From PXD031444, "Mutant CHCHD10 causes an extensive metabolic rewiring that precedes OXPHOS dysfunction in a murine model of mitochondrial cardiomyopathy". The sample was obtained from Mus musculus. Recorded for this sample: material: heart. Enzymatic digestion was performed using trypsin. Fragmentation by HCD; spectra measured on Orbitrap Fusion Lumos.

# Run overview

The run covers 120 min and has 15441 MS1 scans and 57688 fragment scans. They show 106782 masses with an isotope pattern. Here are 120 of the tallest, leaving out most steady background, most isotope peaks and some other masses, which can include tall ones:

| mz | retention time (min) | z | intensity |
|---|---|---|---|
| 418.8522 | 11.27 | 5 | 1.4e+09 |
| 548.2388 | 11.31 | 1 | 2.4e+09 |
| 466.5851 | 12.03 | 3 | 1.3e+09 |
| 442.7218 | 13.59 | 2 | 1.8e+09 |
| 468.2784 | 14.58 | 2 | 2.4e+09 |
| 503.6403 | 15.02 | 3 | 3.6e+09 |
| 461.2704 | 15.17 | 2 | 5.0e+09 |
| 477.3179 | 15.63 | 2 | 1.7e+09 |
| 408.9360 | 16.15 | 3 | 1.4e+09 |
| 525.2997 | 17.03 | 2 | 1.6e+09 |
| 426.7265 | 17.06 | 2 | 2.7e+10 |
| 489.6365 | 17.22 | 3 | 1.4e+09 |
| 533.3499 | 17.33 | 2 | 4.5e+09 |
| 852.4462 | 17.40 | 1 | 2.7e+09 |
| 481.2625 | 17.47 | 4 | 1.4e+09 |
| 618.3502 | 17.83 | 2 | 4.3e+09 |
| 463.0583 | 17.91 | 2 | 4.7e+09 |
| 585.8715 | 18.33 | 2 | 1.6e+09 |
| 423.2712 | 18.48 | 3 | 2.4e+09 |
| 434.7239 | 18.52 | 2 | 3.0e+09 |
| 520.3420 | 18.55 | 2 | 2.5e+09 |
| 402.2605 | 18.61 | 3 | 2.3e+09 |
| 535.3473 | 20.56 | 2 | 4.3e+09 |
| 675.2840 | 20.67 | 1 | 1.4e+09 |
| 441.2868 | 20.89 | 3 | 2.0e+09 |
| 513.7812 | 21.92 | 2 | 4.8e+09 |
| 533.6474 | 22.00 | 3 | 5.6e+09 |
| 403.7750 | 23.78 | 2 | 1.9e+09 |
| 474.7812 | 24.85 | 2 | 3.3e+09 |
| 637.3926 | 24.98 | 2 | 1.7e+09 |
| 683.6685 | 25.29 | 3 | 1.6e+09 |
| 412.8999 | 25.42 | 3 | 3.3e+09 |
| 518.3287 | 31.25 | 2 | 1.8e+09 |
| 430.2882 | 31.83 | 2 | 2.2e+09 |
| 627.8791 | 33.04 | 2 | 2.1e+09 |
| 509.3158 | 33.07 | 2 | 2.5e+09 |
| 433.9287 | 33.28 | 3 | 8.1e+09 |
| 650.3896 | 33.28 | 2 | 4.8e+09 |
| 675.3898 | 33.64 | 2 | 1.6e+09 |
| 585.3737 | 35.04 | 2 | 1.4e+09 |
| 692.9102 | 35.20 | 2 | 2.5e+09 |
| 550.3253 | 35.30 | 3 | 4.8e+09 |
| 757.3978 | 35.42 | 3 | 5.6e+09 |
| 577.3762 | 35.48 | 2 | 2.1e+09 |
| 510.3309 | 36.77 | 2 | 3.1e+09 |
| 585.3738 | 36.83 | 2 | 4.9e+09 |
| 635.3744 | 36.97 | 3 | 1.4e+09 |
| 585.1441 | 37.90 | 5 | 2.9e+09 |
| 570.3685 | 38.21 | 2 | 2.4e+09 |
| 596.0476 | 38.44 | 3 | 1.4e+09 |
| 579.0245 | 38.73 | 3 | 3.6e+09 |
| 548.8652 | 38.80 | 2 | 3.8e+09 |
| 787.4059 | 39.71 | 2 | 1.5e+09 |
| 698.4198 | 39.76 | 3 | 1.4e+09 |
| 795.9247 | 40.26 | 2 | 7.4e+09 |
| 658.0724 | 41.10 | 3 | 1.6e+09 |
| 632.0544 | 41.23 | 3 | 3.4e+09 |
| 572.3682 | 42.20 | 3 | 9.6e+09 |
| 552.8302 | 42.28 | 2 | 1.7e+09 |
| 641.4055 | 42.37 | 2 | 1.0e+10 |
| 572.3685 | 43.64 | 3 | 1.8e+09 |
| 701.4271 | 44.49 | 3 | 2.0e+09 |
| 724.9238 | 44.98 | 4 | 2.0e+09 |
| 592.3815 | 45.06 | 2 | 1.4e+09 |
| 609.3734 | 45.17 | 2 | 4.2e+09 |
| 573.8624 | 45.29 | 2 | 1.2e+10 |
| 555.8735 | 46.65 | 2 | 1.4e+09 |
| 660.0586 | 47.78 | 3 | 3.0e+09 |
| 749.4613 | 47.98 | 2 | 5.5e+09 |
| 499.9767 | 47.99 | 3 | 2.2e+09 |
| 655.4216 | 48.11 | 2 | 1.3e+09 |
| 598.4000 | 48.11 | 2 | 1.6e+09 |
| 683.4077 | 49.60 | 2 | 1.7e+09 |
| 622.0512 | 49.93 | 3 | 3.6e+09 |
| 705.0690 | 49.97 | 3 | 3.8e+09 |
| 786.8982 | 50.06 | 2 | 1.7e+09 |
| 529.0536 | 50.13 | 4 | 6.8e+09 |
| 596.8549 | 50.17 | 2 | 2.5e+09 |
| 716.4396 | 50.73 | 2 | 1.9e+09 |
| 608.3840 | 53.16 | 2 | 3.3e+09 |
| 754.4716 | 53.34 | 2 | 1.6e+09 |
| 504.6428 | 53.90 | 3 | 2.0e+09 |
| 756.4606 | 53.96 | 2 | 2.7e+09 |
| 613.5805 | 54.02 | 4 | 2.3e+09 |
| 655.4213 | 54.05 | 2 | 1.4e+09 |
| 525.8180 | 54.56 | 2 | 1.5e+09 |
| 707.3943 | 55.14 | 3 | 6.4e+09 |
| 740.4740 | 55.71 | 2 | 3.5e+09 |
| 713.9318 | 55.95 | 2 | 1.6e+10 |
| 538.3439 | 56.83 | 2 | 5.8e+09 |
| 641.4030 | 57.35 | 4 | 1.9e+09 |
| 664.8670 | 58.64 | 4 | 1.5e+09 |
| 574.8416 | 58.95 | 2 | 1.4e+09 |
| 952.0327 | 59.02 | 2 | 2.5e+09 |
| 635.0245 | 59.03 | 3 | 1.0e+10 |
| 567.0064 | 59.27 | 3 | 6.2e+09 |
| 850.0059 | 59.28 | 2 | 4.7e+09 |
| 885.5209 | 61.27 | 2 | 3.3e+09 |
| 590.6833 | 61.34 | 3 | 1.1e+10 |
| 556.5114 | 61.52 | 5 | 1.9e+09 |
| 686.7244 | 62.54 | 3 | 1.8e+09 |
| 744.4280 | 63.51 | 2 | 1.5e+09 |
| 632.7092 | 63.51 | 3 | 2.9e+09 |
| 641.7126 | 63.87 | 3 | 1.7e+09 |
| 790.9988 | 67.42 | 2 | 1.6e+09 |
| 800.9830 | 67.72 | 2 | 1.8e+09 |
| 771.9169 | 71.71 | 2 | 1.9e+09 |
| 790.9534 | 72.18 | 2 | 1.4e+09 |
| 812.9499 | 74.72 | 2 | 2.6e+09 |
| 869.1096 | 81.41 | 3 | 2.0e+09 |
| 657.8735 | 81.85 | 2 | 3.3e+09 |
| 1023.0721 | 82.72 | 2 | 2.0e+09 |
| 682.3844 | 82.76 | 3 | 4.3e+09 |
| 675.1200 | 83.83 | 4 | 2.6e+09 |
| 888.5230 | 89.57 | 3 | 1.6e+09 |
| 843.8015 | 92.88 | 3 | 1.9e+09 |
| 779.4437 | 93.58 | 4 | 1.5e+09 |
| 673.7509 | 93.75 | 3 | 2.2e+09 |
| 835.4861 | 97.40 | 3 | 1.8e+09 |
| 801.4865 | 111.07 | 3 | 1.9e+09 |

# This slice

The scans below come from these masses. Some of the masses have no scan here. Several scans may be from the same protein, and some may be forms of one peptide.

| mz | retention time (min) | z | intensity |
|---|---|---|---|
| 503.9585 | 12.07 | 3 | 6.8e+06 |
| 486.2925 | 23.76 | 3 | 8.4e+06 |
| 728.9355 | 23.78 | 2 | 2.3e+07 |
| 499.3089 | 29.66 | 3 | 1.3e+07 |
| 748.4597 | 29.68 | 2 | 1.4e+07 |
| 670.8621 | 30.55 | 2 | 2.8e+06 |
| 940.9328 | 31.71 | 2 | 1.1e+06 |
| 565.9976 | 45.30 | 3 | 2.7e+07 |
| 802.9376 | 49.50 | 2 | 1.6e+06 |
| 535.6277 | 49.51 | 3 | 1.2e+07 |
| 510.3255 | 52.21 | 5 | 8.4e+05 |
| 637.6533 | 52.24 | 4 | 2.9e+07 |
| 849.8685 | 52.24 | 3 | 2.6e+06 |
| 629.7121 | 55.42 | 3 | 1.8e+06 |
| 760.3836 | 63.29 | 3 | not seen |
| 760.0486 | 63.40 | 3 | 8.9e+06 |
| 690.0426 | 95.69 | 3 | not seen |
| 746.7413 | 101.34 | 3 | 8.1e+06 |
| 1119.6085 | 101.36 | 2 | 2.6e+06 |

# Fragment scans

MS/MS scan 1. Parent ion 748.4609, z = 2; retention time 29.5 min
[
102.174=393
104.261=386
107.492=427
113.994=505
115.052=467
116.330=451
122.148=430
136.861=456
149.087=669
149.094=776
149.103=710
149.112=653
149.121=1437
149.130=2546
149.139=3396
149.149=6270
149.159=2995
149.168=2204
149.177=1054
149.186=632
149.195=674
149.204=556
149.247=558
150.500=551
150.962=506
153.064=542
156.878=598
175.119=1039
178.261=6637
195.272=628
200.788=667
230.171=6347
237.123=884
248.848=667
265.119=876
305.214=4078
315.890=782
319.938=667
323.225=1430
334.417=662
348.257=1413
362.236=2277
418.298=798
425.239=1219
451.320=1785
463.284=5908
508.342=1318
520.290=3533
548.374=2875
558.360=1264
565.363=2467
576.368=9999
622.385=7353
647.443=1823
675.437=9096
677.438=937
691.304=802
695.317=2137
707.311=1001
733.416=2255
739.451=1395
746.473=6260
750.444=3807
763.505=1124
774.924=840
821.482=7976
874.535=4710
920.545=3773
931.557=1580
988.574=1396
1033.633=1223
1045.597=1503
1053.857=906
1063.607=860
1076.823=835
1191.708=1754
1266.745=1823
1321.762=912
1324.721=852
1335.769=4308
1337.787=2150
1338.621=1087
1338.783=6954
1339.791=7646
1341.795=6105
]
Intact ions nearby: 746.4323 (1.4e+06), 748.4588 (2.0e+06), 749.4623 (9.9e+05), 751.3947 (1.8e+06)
Best hit: (+304.21)-GTIVAQGGGK(+304.21), probability 0.99
Source protein: Protein unc-45 homolog B (Unc45b, Q8CGY6)
Peaks accounted for:
intact tag	305.214
b1	362.236
y1	451.320
b2	463.284
y2	508.342
a3	548.374
b3-H2O	558.360
y3	565.363
b3	576.368
y4	622.385
a4	647.443
b4	675.437
y5-NH3	733.416
precursor-H2O^2	739.451
b5	746.473
y5	750.444
y6	821.482
b6	874.535
y7	920.545
b7	931.557
b8	988.574
y8	1033.633
b9	1045.597

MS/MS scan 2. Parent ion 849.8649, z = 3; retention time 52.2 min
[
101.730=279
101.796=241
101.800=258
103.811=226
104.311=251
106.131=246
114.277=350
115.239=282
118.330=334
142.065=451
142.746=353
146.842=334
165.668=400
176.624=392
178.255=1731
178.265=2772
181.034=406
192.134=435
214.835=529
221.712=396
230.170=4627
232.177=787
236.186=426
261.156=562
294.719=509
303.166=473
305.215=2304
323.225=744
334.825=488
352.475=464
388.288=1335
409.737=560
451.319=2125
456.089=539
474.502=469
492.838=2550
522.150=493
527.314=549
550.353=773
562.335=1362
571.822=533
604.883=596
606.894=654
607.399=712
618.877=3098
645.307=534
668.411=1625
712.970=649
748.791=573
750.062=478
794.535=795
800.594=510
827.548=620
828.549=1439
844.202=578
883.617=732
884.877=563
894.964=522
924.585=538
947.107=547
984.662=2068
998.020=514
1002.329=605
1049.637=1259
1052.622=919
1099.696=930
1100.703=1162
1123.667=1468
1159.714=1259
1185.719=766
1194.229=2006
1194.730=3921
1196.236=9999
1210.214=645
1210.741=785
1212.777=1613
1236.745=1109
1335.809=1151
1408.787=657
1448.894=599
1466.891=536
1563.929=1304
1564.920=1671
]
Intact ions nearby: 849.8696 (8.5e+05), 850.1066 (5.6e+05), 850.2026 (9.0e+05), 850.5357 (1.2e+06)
Best hit: (+304.21)-GK(+304.21)EEALVLDTK(+304.21)K(+304.21), probability 0.99
Source protein: Protein unc-45 homolog B (Unc45b, Q8CGY6)
Peaks accounted for:
intact tag	305.215
y1	451.319
y3^2	492.838
y4^2	550.353
b5^2	562.335
y5^2	606.894
y5^2 M+1	607.399
b6^2	618.877
b7^2	668.411
y7^2	712.970
b2	794.535
precursor-NH3^3	844.202
y2	883.617
y3	984.662
b4	1052.622
y4	1099.696
y4 M+1	1100.703
b5	1123.667
y5	1212.777
b6	1236.745
b7	1335.809
b8	1448.894
b9	1563.929
b9 M+1	1564.920

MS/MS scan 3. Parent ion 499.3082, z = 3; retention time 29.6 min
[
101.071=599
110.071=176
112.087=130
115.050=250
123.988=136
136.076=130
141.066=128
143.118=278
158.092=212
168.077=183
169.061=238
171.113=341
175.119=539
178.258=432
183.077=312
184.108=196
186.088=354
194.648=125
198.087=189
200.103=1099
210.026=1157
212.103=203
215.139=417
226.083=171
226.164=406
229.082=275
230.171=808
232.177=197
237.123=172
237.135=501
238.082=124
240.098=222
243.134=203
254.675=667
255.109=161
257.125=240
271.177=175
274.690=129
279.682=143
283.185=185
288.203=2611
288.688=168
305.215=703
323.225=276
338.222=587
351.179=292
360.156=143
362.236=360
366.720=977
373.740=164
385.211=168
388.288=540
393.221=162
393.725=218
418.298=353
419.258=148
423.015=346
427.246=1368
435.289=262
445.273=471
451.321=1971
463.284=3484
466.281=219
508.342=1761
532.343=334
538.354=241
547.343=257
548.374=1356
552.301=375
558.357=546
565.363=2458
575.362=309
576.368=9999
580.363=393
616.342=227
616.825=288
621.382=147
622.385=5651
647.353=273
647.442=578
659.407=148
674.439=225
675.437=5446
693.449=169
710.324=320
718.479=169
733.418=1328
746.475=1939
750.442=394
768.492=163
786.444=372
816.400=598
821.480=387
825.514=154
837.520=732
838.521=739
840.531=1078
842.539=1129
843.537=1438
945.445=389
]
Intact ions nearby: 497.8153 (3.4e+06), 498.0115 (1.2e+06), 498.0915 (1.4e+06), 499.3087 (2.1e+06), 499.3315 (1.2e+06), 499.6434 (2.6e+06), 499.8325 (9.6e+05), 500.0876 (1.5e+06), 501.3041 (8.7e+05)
The same neutral mass as scan 1, at another charge and at about the same time. The peaks in common include scan 1's b4, b5, y1, y2, y3, y4, y5 and y6.
Best hit: (+304.21)-GTIVAQGGGK(+304.21), probability 0.99
Source protein: Protein unc-45 homolog B (Unc45b, Q8CGY6)
Peaks accounted for:
imm(Q)	101.071
internal GG	115.050
internal VA-CO	143.118
internal QG-CO	158.092
internal VA	171.113
internal QG	186.088
internal AQ	200.103
internal TI	215.139
y1^2	226.164
y2^2	254.675
internal AQG	257.125
y3^2	283.185
intact tag	305.215
b1	362.236
a2	435.289
b2-H2O	445.273
y1	451.321
b2	463.284
y2	508.342
a3	548.374
b3-H2O	558.357
y3	565.363
b3	576.368
y4	622.385
a4	647.442
b4	675.437
a5	718.479
y5-NH3	733.418
b5	746.475
y5	750.442
y6	821.480

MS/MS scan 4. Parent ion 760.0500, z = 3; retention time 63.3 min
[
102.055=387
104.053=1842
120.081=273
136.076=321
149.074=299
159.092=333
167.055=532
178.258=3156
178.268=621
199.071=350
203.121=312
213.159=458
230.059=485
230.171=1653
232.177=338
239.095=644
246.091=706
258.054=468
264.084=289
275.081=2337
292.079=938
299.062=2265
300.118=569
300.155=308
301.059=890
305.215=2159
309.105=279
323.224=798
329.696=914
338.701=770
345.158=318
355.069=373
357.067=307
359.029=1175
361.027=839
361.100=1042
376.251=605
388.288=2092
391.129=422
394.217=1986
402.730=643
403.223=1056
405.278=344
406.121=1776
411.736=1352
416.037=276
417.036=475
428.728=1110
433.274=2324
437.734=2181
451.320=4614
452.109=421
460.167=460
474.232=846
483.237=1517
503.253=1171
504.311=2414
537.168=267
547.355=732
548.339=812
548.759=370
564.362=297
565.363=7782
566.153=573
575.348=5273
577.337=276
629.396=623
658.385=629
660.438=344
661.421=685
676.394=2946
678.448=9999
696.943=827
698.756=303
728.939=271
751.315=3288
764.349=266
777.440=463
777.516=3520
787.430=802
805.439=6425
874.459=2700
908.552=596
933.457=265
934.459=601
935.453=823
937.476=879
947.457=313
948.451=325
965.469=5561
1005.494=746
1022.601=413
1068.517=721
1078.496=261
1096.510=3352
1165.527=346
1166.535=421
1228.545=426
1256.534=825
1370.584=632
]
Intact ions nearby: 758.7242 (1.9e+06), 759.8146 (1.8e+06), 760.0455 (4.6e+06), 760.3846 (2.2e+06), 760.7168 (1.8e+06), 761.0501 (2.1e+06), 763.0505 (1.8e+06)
Best hit: (+304.21)-QAATEC(+57.02)MC(+57.02)NMVLNK(+304.21), probability 0.99
Source protein: Protein unc-45 homolog B (Unc45b, Q8CGY6)
Peaks accounted for:
imm(E)	102.055
imm(M)	104.053
internal VL	213.159
internal NM	246.091
internal C(+57.02)M-CO	264.084
internal C(+57.02)N	275.081
internal C(+57.02)M	292.079
intact tag	305.215
internal NMV	345.158
internal TEC(+57.02)	391.129
a1	405.278
internal MC(+57.02)N	406.121
b1	433.274
y1	451.320
internal C(+57.02)MC(+57.02)	452.109
b2	504.311
a3	547.355
y2-NH3	548.339
y2	565.363
internal C(+57.02)MC(+57.02)N	566.153
b3	575.348
b4-H2O	658.385
y3-H2O	660.438
y3-NH3	661.421
b4	676.394
y3	678.448
a5	777.440
y4	777.516
b5-H2O	787.430
b5	805.439
y5	908.552
a6	937.476
b6-H2O	947.457
b6-NH3	948.451
b6	965.469
y6	1022.601
a7	1068.517
b7-H2O	1078.496
b7	1096.510
a8	1228.545
b8	1256.534
b9	1370.584

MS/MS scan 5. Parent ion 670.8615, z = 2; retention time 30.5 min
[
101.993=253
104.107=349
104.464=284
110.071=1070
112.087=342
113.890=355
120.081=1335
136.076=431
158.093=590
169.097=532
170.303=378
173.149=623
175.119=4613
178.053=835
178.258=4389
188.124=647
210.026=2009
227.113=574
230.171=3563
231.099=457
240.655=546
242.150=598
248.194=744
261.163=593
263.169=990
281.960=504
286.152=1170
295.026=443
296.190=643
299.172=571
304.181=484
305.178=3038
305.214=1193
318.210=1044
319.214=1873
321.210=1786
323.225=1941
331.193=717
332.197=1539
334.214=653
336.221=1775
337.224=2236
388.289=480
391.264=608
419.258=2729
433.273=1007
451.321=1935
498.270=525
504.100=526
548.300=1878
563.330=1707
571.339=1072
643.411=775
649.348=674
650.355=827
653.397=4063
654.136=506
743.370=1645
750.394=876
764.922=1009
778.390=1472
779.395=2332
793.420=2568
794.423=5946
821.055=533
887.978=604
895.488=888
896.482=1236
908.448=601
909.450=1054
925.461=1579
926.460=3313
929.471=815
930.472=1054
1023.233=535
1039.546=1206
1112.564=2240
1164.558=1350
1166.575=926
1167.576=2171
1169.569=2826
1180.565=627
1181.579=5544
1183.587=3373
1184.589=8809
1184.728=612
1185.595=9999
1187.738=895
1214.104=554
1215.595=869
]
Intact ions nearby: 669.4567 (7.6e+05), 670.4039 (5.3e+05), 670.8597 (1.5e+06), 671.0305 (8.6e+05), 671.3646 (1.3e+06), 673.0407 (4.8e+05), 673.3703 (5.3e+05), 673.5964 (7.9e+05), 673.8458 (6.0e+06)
Best hit: (+304.21)-QDTEFIQR, probability 0.85
Source protein: Complex I intermediate-associated protein 30, mitochondrial (Ndufaf1, Q9CWX2) (or a close relative)
Peaks accounted for:
imm(R-NH3)	112.087
imm(F)	120.081
y1-NH3	158.093
y1	175.119
y2-NH3	286.152
intact tag	305.214
b1	433.273
b2	548.300
y4	563.330
b3	649.348
a4	750.394
b4	778.390
y6	793.420
y7	908.448
b5	925.461

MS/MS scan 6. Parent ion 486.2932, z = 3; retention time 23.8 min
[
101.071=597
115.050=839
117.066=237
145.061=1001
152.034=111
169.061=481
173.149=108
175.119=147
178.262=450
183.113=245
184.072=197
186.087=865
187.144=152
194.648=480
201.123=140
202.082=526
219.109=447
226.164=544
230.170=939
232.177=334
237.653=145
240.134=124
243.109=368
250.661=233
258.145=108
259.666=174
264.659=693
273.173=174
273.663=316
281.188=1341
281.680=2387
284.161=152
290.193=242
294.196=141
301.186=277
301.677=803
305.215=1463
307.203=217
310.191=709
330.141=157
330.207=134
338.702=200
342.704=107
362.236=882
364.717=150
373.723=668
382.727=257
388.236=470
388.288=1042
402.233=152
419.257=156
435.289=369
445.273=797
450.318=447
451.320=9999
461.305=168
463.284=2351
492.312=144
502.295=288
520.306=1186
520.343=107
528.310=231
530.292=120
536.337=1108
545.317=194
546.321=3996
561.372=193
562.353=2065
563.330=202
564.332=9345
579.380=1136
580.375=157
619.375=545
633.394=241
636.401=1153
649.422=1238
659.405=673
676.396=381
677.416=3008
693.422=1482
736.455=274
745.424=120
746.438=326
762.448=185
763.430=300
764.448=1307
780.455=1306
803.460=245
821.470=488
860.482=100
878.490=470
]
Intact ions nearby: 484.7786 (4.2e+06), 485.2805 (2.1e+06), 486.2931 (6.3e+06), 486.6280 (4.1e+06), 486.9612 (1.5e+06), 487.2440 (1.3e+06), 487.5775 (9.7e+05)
Best hit: (+304.21)-GTTLSGGQK(+304.21), probability 0.99
Source protein: Mitochondrial potassium channel ATP-binding subunit (Abcb8, Q9CXJ4)
Peaks accounted for:
imm(Q)	101.071
internal GG	115.050
internal SG-CO	117.066
internal SG	145.061
internal LS-H2O	183.113
internal SGG-H2O	184.072
internal GQ	186.087
internal LS	201.123
internal SGG	202.082
y1^2	226.164
internal LSG-H2O	240.134
internal GGQ	243.109
internal LSG	258.145
y2-NH3^2	281.680
y2^2	290.193
intact tag	305.215
y3-NH3^2	310.191
internal SGGQ	330.141
y4-NH3^2	338.702
b1	362.236
a2	435.289
b2-H2O	445.273
y1	451.320
b2	463.284
a3	536.337
b3-H2O	546.321
y2-H2O	561.372
y2-NH3	562.353
b3	564.332
y2	579.380
y3-NH3	619.375
y3	636.401
a4	649.422
b4-H2O	659.405
y4-NH3	676.396
b4	677.416
y4	693.422
a5	736.455
b5-H2O	746.438
y5-H2O	762.448
y5-NH3	763.430
b5	764.448
y5	780.455
b6-H2O	803.460
b6	821.470
b7-H2O	860.482
b7	878.490

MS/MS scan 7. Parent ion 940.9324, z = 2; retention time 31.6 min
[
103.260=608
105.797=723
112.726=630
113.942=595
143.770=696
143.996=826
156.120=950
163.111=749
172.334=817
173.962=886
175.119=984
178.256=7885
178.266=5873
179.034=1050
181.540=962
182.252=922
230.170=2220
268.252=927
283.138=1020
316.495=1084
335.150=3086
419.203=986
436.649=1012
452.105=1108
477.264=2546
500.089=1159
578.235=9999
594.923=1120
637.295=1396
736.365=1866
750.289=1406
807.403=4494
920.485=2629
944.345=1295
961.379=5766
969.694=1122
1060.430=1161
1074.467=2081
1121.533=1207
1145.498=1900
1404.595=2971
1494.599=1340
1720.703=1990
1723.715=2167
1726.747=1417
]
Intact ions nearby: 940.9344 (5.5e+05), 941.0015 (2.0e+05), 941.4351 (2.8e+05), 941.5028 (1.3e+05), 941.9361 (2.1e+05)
Best hit: (+304.21)-GDC(+57.02)VALPNGDGGEC(+57.02)R, probability 0.99
Source protein: a variant or close relative of Kininogen-1 (Kng1, O08677)
Peaks accounted for:
y1	175.119
y2	335.150
b2	477.264
y5	578.235
b3	637.295
b4	736.365
y7	750.289
b5	807.403
b6	920.485
y9-NH3	944.345
y9	961.379
y10	1074.467
y11	1145.498
y13	1404.595

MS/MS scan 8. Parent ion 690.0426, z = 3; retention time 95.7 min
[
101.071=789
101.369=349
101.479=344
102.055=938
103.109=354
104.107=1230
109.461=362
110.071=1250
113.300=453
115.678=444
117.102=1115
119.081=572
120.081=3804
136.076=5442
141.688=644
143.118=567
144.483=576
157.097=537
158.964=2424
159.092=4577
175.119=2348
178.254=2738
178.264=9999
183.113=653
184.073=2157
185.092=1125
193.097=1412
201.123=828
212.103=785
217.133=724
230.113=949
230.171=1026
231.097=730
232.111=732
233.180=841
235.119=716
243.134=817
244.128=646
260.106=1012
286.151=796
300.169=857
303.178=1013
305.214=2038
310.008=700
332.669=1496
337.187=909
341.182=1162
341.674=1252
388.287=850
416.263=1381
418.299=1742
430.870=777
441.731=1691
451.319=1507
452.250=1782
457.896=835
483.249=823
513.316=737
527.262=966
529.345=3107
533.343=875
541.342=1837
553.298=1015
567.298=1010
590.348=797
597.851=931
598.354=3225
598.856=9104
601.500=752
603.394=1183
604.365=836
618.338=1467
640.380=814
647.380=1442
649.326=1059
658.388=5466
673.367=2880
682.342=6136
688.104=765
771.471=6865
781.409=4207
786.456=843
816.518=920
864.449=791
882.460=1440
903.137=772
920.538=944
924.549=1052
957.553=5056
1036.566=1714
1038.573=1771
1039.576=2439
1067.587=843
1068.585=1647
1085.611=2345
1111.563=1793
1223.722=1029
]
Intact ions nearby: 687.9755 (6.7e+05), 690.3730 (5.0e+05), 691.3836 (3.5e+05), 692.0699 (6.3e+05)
Best hit: (+304.21)-M(+15.99)TEVTTQWLEILQR, probability 0.99
Source protein: Protein unc-45 homolog B (Unc45b, Q8CGY6)
Peaks accounted for:
imm(Q)	101.071
imm(E)	102.055
imm(W)	159.092
y1	175.119
y2-NH3	286.151
y2	303.178
intact tag	305.214
y3	416.263
b1	452.250
y4	529.345
b2	553.298
b3-CH4SO	618.338
y5-H2O	640.380
y5	658.388
b3	682.342
y6	771.471
b4	781.409
b5-H2O	864.449
b5	882.460
y7	957.553
y8-NH3	1068.585
y8	1085.611
b7	1111.563

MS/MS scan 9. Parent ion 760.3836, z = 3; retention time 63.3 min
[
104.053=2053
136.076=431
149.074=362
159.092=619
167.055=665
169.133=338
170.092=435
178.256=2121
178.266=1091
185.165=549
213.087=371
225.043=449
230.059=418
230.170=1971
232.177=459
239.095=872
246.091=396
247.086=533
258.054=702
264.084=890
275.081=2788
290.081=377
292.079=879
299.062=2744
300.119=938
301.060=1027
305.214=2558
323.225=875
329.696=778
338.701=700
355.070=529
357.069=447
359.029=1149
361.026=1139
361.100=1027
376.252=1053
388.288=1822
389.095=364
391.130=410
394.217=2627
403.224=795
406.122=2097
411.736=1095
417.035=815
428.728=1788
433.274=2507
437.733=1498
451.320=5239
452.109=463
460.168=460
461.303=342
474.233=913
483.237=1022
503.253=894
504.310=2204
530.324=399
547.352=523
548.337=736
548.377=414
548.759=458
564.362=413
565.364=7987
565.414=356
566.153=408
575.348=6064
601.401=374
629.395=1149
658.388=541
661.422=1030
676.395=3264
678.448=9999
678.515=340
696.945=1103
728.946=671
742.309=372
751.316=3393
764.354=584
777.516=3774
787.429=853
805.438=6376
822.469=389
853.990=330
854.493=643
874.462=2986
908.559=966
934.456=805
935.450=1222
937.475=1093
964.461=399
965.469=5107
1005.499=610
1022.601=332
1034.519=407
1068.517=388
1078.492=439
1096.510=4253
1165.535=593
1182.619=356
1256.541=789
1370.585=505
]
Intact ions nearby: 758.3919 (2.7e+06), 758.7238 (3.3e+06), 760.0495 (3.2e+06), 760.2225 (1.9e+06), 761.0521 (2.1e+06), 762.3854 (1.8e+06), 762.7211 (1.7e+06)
Best hit: (+304.21)-QAATEC(+57.02)MC(+57.02)NMVLNK(+304.21) isolated at M+1, probability 0.99
Source protein: Protein unc-45 homolog B (Unc45b, Q8CGY6)
Peaks accounted for:
imm(M)	104.053
internal NM	246.091
internal C(+57.02)N-CO	247.086
internal C(+57.02)M-CO	264.084
internal C(+57.02)N	275.081
internal EC(+57.02)	290.081
internal C(+57.02)M	292.079
intact tag	305.214
internal TEC(+57.02)	391.130
internal MC(+57.02)N	406.122
b1	433.274
y1	451.320
internal C(+57.02)MC(+57.02)	452.109
b2	504.310
a3	547.352
y2-NH3	548.337
y2	565.364
internal C(+57.02)MC(+57.02)N	566.153
b3	575.348
b4-H2O	658.388
y3-NH3	661.422
b4	676.395
y3	678.448
y4	777.516
b5-H2O	787.429
b5	805.438
y5	908.559
a6	937.475
b6	965.469
y6	1022.601
a7	1068.517
b7-H2O	1078.492
b7	1096.510
b8	1256.541
b9	1370.585

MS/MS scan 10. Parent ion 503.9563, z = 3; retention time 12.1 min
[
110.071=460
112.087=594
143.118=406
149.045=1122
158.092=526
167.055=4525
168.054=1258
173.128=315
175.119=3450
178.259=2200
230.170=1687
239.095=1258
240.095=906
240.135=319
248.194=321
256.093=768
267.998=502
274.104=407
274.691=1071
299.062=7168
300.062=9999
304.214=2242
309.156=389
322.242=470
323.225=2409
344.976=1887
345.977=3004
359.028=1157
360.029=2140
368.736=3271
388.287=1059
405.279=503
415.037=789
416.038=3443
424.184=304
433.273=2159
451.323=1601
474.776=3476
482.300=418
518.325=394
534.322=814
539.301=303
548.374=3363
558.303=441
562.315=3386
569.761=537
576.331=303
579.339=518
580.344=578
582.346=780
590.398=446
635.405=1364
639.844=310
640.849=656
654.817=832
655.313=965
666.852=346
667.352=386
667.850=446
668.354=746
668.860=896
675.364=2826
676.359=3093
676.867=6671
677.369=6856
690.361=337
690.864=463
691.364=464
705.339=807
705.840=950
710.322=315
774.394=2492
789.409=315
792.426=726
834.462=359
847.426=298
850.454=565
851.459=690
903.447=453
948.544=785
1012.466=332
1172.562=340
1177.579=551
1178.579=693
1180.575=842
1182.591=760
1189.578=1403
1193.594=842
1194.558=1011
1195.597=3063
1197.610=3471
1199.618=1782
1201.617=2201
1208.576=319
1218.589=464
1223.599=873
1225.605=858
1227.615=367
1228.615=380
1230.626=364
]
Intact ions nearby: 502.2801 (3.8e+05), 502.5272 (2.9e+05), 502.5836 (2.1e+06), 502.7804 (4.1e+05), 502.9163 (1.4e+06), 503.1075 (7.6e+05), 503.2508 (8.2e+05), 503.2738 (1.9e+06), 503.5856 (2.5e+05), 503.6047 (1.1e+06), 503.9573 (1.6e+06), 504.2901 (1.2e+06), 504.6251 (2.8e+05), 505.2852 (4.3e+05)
Best hit: (+304.21)-QEPDEK(+304.21)R, probability 0.98
Source protein: Protein unc-45 homolog B (Unc45b, Q8CGY6) (or a close relative)
Peaks accounted for:
imm(R-NH3)	112.087
y1-NH3	158.092
y1	175.119
y2^2	304.214
y3^2	368.736
a1	405.279
b1	433.273
y5^2	474.776
a2	534.322
y6^2	539.301
b2	562.315
y2-NH3	590.398
b4	774.394
y4-NH3	834.462
y5	948.544

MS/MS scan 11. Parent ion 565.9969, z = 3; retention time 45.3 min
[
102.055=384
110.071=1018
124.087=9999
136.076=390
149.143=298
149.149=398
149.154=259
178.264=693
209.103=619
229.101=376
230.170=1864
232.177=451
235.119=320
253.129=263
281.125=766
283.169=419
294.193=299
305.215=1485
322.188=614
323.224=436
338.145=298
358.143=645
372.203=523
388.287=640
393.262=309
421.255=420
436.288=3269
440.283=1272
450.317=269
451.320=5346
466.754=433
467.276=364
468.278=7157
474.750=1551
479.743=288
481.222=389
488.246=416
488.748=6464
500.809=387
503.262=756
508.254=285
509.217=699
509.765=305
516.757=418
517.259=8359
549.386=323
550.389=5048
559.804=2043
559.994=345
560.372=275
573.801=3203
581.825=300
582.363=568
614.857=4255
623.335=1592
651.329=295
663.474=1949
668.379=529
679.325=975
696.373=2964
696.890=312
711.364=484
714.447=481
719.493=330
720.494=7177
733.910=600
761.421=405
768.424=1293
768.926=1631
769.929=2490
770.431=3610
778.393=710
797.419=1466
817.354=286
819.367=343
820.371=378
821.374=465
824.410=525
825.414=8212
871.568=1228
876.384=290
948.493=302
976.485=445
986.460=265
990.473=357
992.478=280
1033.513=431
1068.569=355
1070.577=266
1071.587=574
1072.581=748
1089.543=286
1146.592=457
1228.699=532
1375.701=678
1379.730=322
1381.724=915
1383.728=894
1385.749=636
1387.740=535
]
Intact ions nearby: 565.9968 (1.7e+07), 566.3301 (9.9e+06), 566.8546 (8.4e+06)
Best hit: unidentified

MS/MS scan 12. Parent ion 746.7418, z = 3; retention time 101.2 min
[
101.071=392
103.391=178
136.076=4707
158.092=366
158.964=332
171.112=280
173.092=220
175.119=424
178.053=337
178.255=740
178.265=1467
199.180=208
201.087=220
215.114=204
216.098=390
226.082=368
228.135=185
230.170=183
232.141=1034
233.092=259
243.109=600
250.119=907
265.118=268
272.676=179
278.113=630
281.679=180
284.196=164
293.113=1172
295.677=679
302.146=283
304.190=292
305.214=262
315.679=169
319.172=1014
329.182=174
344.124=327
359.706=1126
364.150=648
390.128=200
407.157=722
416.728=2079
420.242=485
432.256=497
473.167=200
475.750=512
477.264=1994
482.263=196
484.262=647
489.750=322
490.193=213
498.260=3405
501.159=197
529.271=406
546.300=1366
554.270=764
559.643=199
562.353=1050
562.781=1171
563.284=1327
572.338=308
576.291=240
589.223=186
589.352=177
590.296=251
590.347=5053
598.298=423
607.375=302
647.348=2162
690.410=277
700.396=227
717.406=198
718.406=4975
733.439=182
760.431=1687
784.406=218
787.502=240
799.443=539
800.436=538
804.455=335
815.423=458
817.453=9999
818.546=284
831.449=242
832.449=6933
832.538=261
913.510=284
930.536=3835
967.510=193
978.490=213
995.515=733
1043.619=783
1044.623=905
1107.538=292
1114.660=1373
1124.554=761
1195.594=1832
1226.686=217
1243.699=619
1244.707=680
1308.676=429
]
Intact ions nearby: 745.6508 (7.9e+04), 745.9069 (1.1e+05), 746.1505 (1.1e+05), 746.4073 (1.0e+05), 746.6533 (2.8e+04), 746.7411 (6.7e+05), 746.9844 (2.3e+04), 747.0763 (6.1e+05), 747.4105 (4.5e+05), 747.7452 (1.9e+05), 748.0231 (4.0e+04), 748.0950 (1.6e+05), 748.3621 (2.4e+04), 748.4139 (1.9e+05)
Best hit: (+304.21)-DGLQNYEALLGLTNLSGR, probability 0.99
Source protein: Protein unc-45 homolog B (Unc45b, Q8CGY6)
Peaks accounted for:
imm(Q)	101.071
imm(Y)	136.076
y1-NH3	158.092
internal GL	171.112
internal EA-CO	173.092
y1	175.119
internal EA	201.087
y2-NH3	215.114
internal TN	216.098
internal NL	228.135
y2	232.141
internal QN	243.109
internal NY-CO	250.119
internal YE-CO	265.118
internal NY	278.113
internal LLG	284.196
internal YE	293.113
y3-NH3	302.146
intact tag	305.214
y3	319.172
internal LTN	329.182
internal YEA	364.150
internal NYE	407.157
b1	420.242
y4	432.256
b2	477.264
y5-NH3	529.271
y5	546.300
a3	562.353
b3-H2O	572.338
b3	590.347
y6	647.348
a4	690.410
b4-H2O	700.396
b4	718.406
y7	760.431
y8-H2O	799.443
a5	804.455
b5-NH3	815.423
y8	817.453
b5	832.449
y9-NH3	913.510
y9	930.536
b6-NH3	978.490
b6	995.515
y10	1043.619
y10 M+1	1044.623
b7-NH3	1107.538
y11	1114.660
b7	1124.554
b8	1195.594
y12-NH3	1226.686
y12	1243.699
y12 M+1	1244.707
b9	1308.676

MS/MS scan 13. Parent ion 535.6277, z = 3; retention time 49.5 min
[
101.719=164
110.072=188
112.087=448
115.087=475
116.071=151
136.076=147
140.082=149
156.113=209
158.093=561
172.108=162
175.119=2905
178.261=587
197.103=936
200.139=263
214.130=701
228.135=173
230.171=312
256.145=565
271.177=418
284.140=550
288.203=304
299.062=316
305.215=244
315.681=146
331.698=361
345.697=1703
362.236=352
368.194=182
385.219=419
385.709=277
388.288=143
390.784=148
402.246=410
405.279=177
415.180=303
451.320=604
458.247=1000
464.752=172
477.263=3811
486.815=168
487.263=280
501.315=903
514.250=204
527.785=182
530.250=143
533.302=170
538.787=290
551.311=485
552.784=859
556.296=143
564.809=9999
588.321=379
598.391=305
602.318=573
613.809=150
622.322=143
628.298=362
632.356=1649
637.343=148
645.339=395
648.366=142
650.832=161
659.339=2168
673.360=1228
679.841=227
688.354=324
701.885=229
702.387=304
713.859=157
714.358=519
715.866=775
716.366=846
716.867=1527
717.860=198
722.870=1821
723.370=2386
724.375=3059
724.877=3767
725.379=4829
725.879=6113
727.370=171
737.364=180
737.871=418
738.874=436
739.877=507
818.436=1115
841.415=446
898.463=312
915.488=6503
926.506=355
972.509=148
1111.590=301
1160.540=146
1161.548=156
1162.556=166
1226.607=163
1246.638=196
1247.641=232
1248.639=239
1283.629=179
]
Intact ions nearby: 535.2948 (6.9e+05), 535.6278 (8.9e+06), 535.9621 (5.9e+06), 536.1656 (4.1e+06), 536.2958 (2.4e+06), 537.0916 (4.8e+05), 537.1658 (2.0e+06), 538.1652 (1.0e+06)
Best hit: (+304.21)-GDGRPWMVNIR, probability 0.99
Source protein: Complex I intermediate-associated protein 30, mitochondrial (Ndufaf1, Q9CWX2)
Peaks accounted for:
imm(R-NH3)	112.087
y1-NH3	158.093
y1	175.119
internal NI-CO	200.139
internal GR	214.130
internal NI	228.135
internal PW-CO	256.145
y2-NH3	271.177
internal PW	284.140
y2	288.203
intact tag	305.215
b4^2	345.697
b1	362.236
y3-NH3	385.219
b5-NH3^2	385.709
y3	402.246
internal PWM	415.180
y7^2	458.247
b2	477.263
b6^2	487.263
y4	501.315
internal PWMV	514.250
y8-NH3^2	527.785
b7^2	552.784
y9-NH3^2	556.296
y9^2	564.809
b8^2	602.318
y10-NH3^2	613.809
y10^2	622.322
y5	632.356
b9^2	659.339
b4-NH3	673.360
y6	818.436
y7-NH3	898.463
y7	915.488
y9-NH3	1111.590
y10-NH3	1226.607

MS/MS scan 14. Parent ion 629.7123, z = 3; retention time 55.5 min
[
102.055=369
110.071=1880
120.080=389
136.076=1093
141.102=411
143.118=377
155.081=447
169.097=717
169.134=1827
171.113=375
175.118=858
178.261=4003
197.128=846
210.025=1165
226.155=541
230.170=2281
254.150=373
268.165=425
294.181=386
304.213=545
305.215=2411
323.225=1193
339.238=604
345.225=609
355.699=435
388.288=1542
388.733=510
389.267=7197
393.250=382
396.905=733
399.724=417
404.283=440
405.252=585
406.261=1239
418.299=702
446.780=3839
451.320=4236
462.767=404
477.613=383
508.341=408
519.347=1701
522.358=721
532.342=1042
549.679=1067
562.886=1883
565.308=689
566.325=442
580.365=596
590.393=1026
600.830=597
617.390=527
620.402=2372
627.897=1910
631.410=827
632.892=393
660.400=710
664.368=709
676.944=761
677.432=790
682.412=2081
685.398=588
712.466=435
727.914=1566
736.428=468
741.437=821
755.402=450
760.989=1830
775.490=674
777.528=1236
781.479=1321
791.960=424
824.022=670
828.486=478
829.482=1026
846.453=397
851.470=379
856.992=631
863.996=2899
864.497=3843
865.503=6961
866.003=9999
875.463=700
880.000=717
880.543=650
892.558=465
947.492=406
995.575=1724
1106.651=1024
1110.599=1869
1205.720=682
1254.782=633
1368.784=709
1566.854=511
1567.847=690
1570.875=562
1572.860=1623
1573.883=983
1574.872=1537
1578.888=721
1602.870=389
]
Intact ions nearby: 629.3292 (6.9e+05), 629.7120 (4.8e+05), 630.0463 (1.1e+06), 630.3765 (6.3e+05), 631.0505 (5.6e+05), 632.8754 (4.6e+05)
Best hit: (+304.21)-TIYVVDN(+0.98)GLRK(+304.21), probability 0.99
Source protein: Protein unc-45 homolog B (Unc45b, Q8CGY6)
Peaks accounted for:
imm(Y)	136.076
y2^2	304.213
intact tag	305.215
y4^2	389.267
b1	406.261
y5^2	446.780
y1	451.320
b2	519.347
y2-NH3	590.393
b3	682.412
y10^2	741.437
y4	777.528
b4	781.479
b5	880.543
y5	892.558
b6	995.575
y7	1106.651
b7	1110.599
y8	1205.720
y9	1368.784

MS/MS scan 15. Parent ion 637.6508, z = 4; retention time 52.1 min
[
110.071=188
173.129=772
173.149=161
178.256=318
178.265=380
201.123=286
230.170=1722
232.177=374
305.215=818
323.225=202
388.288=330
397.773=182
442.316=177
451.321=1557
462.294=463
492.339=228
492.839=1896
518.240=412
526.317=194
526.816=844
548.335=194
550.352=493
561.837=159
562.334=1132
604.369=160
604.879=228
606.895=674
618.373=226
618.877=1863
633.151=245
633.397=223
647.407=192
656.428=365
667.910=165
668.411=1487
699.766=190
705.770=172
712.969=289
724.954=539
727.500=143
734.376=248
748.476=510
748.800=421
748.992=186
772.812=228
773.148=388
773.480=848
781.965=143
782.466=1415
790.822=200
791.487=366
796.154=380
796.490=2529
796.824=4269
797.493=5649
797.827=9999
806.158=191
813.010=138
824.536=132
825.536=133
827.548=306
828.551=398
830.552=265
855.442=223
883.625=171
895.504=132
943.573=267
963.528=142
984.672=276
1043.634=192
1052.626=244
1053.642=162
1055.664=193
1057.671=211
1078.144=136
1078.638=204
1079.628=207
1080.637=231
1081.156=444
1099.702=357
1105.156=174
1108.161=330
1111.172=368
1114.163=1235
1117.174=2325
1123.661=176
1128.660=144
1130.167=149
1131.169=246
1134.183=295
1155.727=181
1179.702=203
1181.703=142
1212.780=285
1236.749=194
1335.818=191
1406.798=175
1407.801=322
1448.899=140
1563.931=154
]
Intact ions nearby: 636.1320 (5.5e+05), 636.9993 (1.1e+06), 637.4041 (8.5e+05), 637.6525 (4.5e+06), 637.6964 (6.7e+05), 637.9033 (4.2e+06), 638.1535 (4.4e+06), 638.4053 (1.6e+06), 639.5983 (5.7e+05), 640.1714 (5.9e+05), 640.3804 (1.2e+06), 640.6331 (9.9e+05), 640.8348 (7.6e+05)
Same neutral mass as scan 2, in a different charge state and at about the same time. Shared peaks include that scan's y2, y3, y3^2, y4, y4^2, y5, y5^2 and y7^2.
Best hit: (+304.21)-GK(+304.21)EEALVLDTK(+304.21)K(+304.21), probability 0.99
Source protein: Protein unc-45 homolog B (Unc45b, Q8CGY6)
Peaks accounted for:
intact tag	305.215
b2^2	397.773
y2^2	442.316
y1	451.321
b3^2	462.294
y3^2	492.839
b4^2	526.816
y4^2	550.352
b5^2	562.334
y5^2	606.895
b6^2	618.877
precursor-H2O^4	633.151
precursor-NH3^4	633.397
y6^2	656.428
b7^2	668.411
b11^3	699.766
y7^2	712.969
b8^2	724.954
b9^2	782.466
y9^2	813.010
y2	883.625
y3	984.672
b4	1052.626
y4	1099.702
b5	1123.661
y5	1212.780
b6	1236.749
b7	1335.818
b8	1448.899
b9	1563.931

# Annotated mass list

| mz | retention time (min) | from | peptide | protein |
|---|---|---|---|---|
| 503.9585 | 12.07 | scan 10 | (+304.21)-QEPDEK(+304.21)R | Unc45b (or a close relative) |
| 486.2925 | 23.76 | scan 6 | (+304.21)-GTTLSGGQK(+304.21) | Abcb8 |
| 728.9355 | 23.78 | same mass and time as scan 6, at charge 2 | (+304.21)-GTTLSGGQK(+304.21) | Abcb8 |
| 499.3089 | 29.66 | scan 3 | (+304.21)-GTIVAQGGGK(+304.21) | Unc45b |
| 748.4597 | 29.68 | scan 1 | (+304.21)-GTIVAQGGGK(+304.21) | Unc45b |
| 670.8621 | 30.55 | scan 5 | (+304.21)-QDTEFIQR | Ndufaf1 (or a close relative) |
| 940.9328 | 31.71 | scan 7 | (+304.21)-GDC(+57.02)VALPNGDGGEC(+57.02)R | a variant or close relative of Kng1 |
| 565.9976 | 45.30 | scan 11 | not assigned | - |
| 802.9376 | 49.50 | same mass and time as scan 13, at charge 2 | (+304.21)-GDGRPWMVNIR | Ndufaf1 |
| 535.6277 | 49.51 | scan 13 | (+304.21)-GDGRPWMVNIR | Ndufaf1 |
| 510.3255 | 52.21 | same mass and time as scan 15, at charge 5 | (+304.21)-GK(+304.21)EEALVLDTK(+304.21)K(+304.21) | Unc45b |
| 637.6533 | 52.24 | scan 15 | (+304.21)-GK(+304.21)EEALVLDTK(+304.21)K(+304.21) | Unc45b |
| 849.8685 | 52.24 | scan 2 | (+304.21)-GK(+304.21)EEALVLDTK(+304.21)K(+304.21) | Unc45b |
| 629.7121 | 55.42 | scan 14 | (+304.21)-TIYVVDN(+0.98)GLRK(+304.21) | Unc45b |
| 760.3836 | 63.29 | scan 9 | (+304.21)-QAATEC(+57.02)MC(+57.02)NMVLNK(+304.21) isolated at M+1 | Unc45b |
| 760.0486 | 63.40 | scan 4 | (+304.21)-QAATEC(+57.02)MC(+57.02)NMVLNK(+304.21) | Unc45b |
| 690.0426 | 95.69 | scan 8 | (+304.21)-M(+15.99)TEVTTQWLEILQR | Unc45b |
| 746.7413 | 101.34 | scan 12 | (+304.21)-DGLQNYEALLGLTNLSGR | Unc45b |
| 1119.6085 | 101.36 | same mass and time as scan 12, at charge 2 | (+304.21)-DGLQNYEALLGLTNLSGR | Unc45b |

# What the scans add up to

- Scans 1, 2, 3, 4, 8, 9, 10, 12, 14 and 15: 7 peptides of Protein unc-45 homolog B (Unc45b, Q8CGY6). These scans cover residues 262-273, 320-330, 668-677, 732-749, 779-792, 842-855 and 901-907 of its 931 residues. 1 of the peptides could also come from a close relative.
- Scans 5 and 13: 2 peptides of Complex I intermediate-associated protein 30, mitochondrial (Ndufaf1, Q9CWX2). These scans cover residues 215-233 of its 328 residues. 1 of the peptides could also come from a close relative.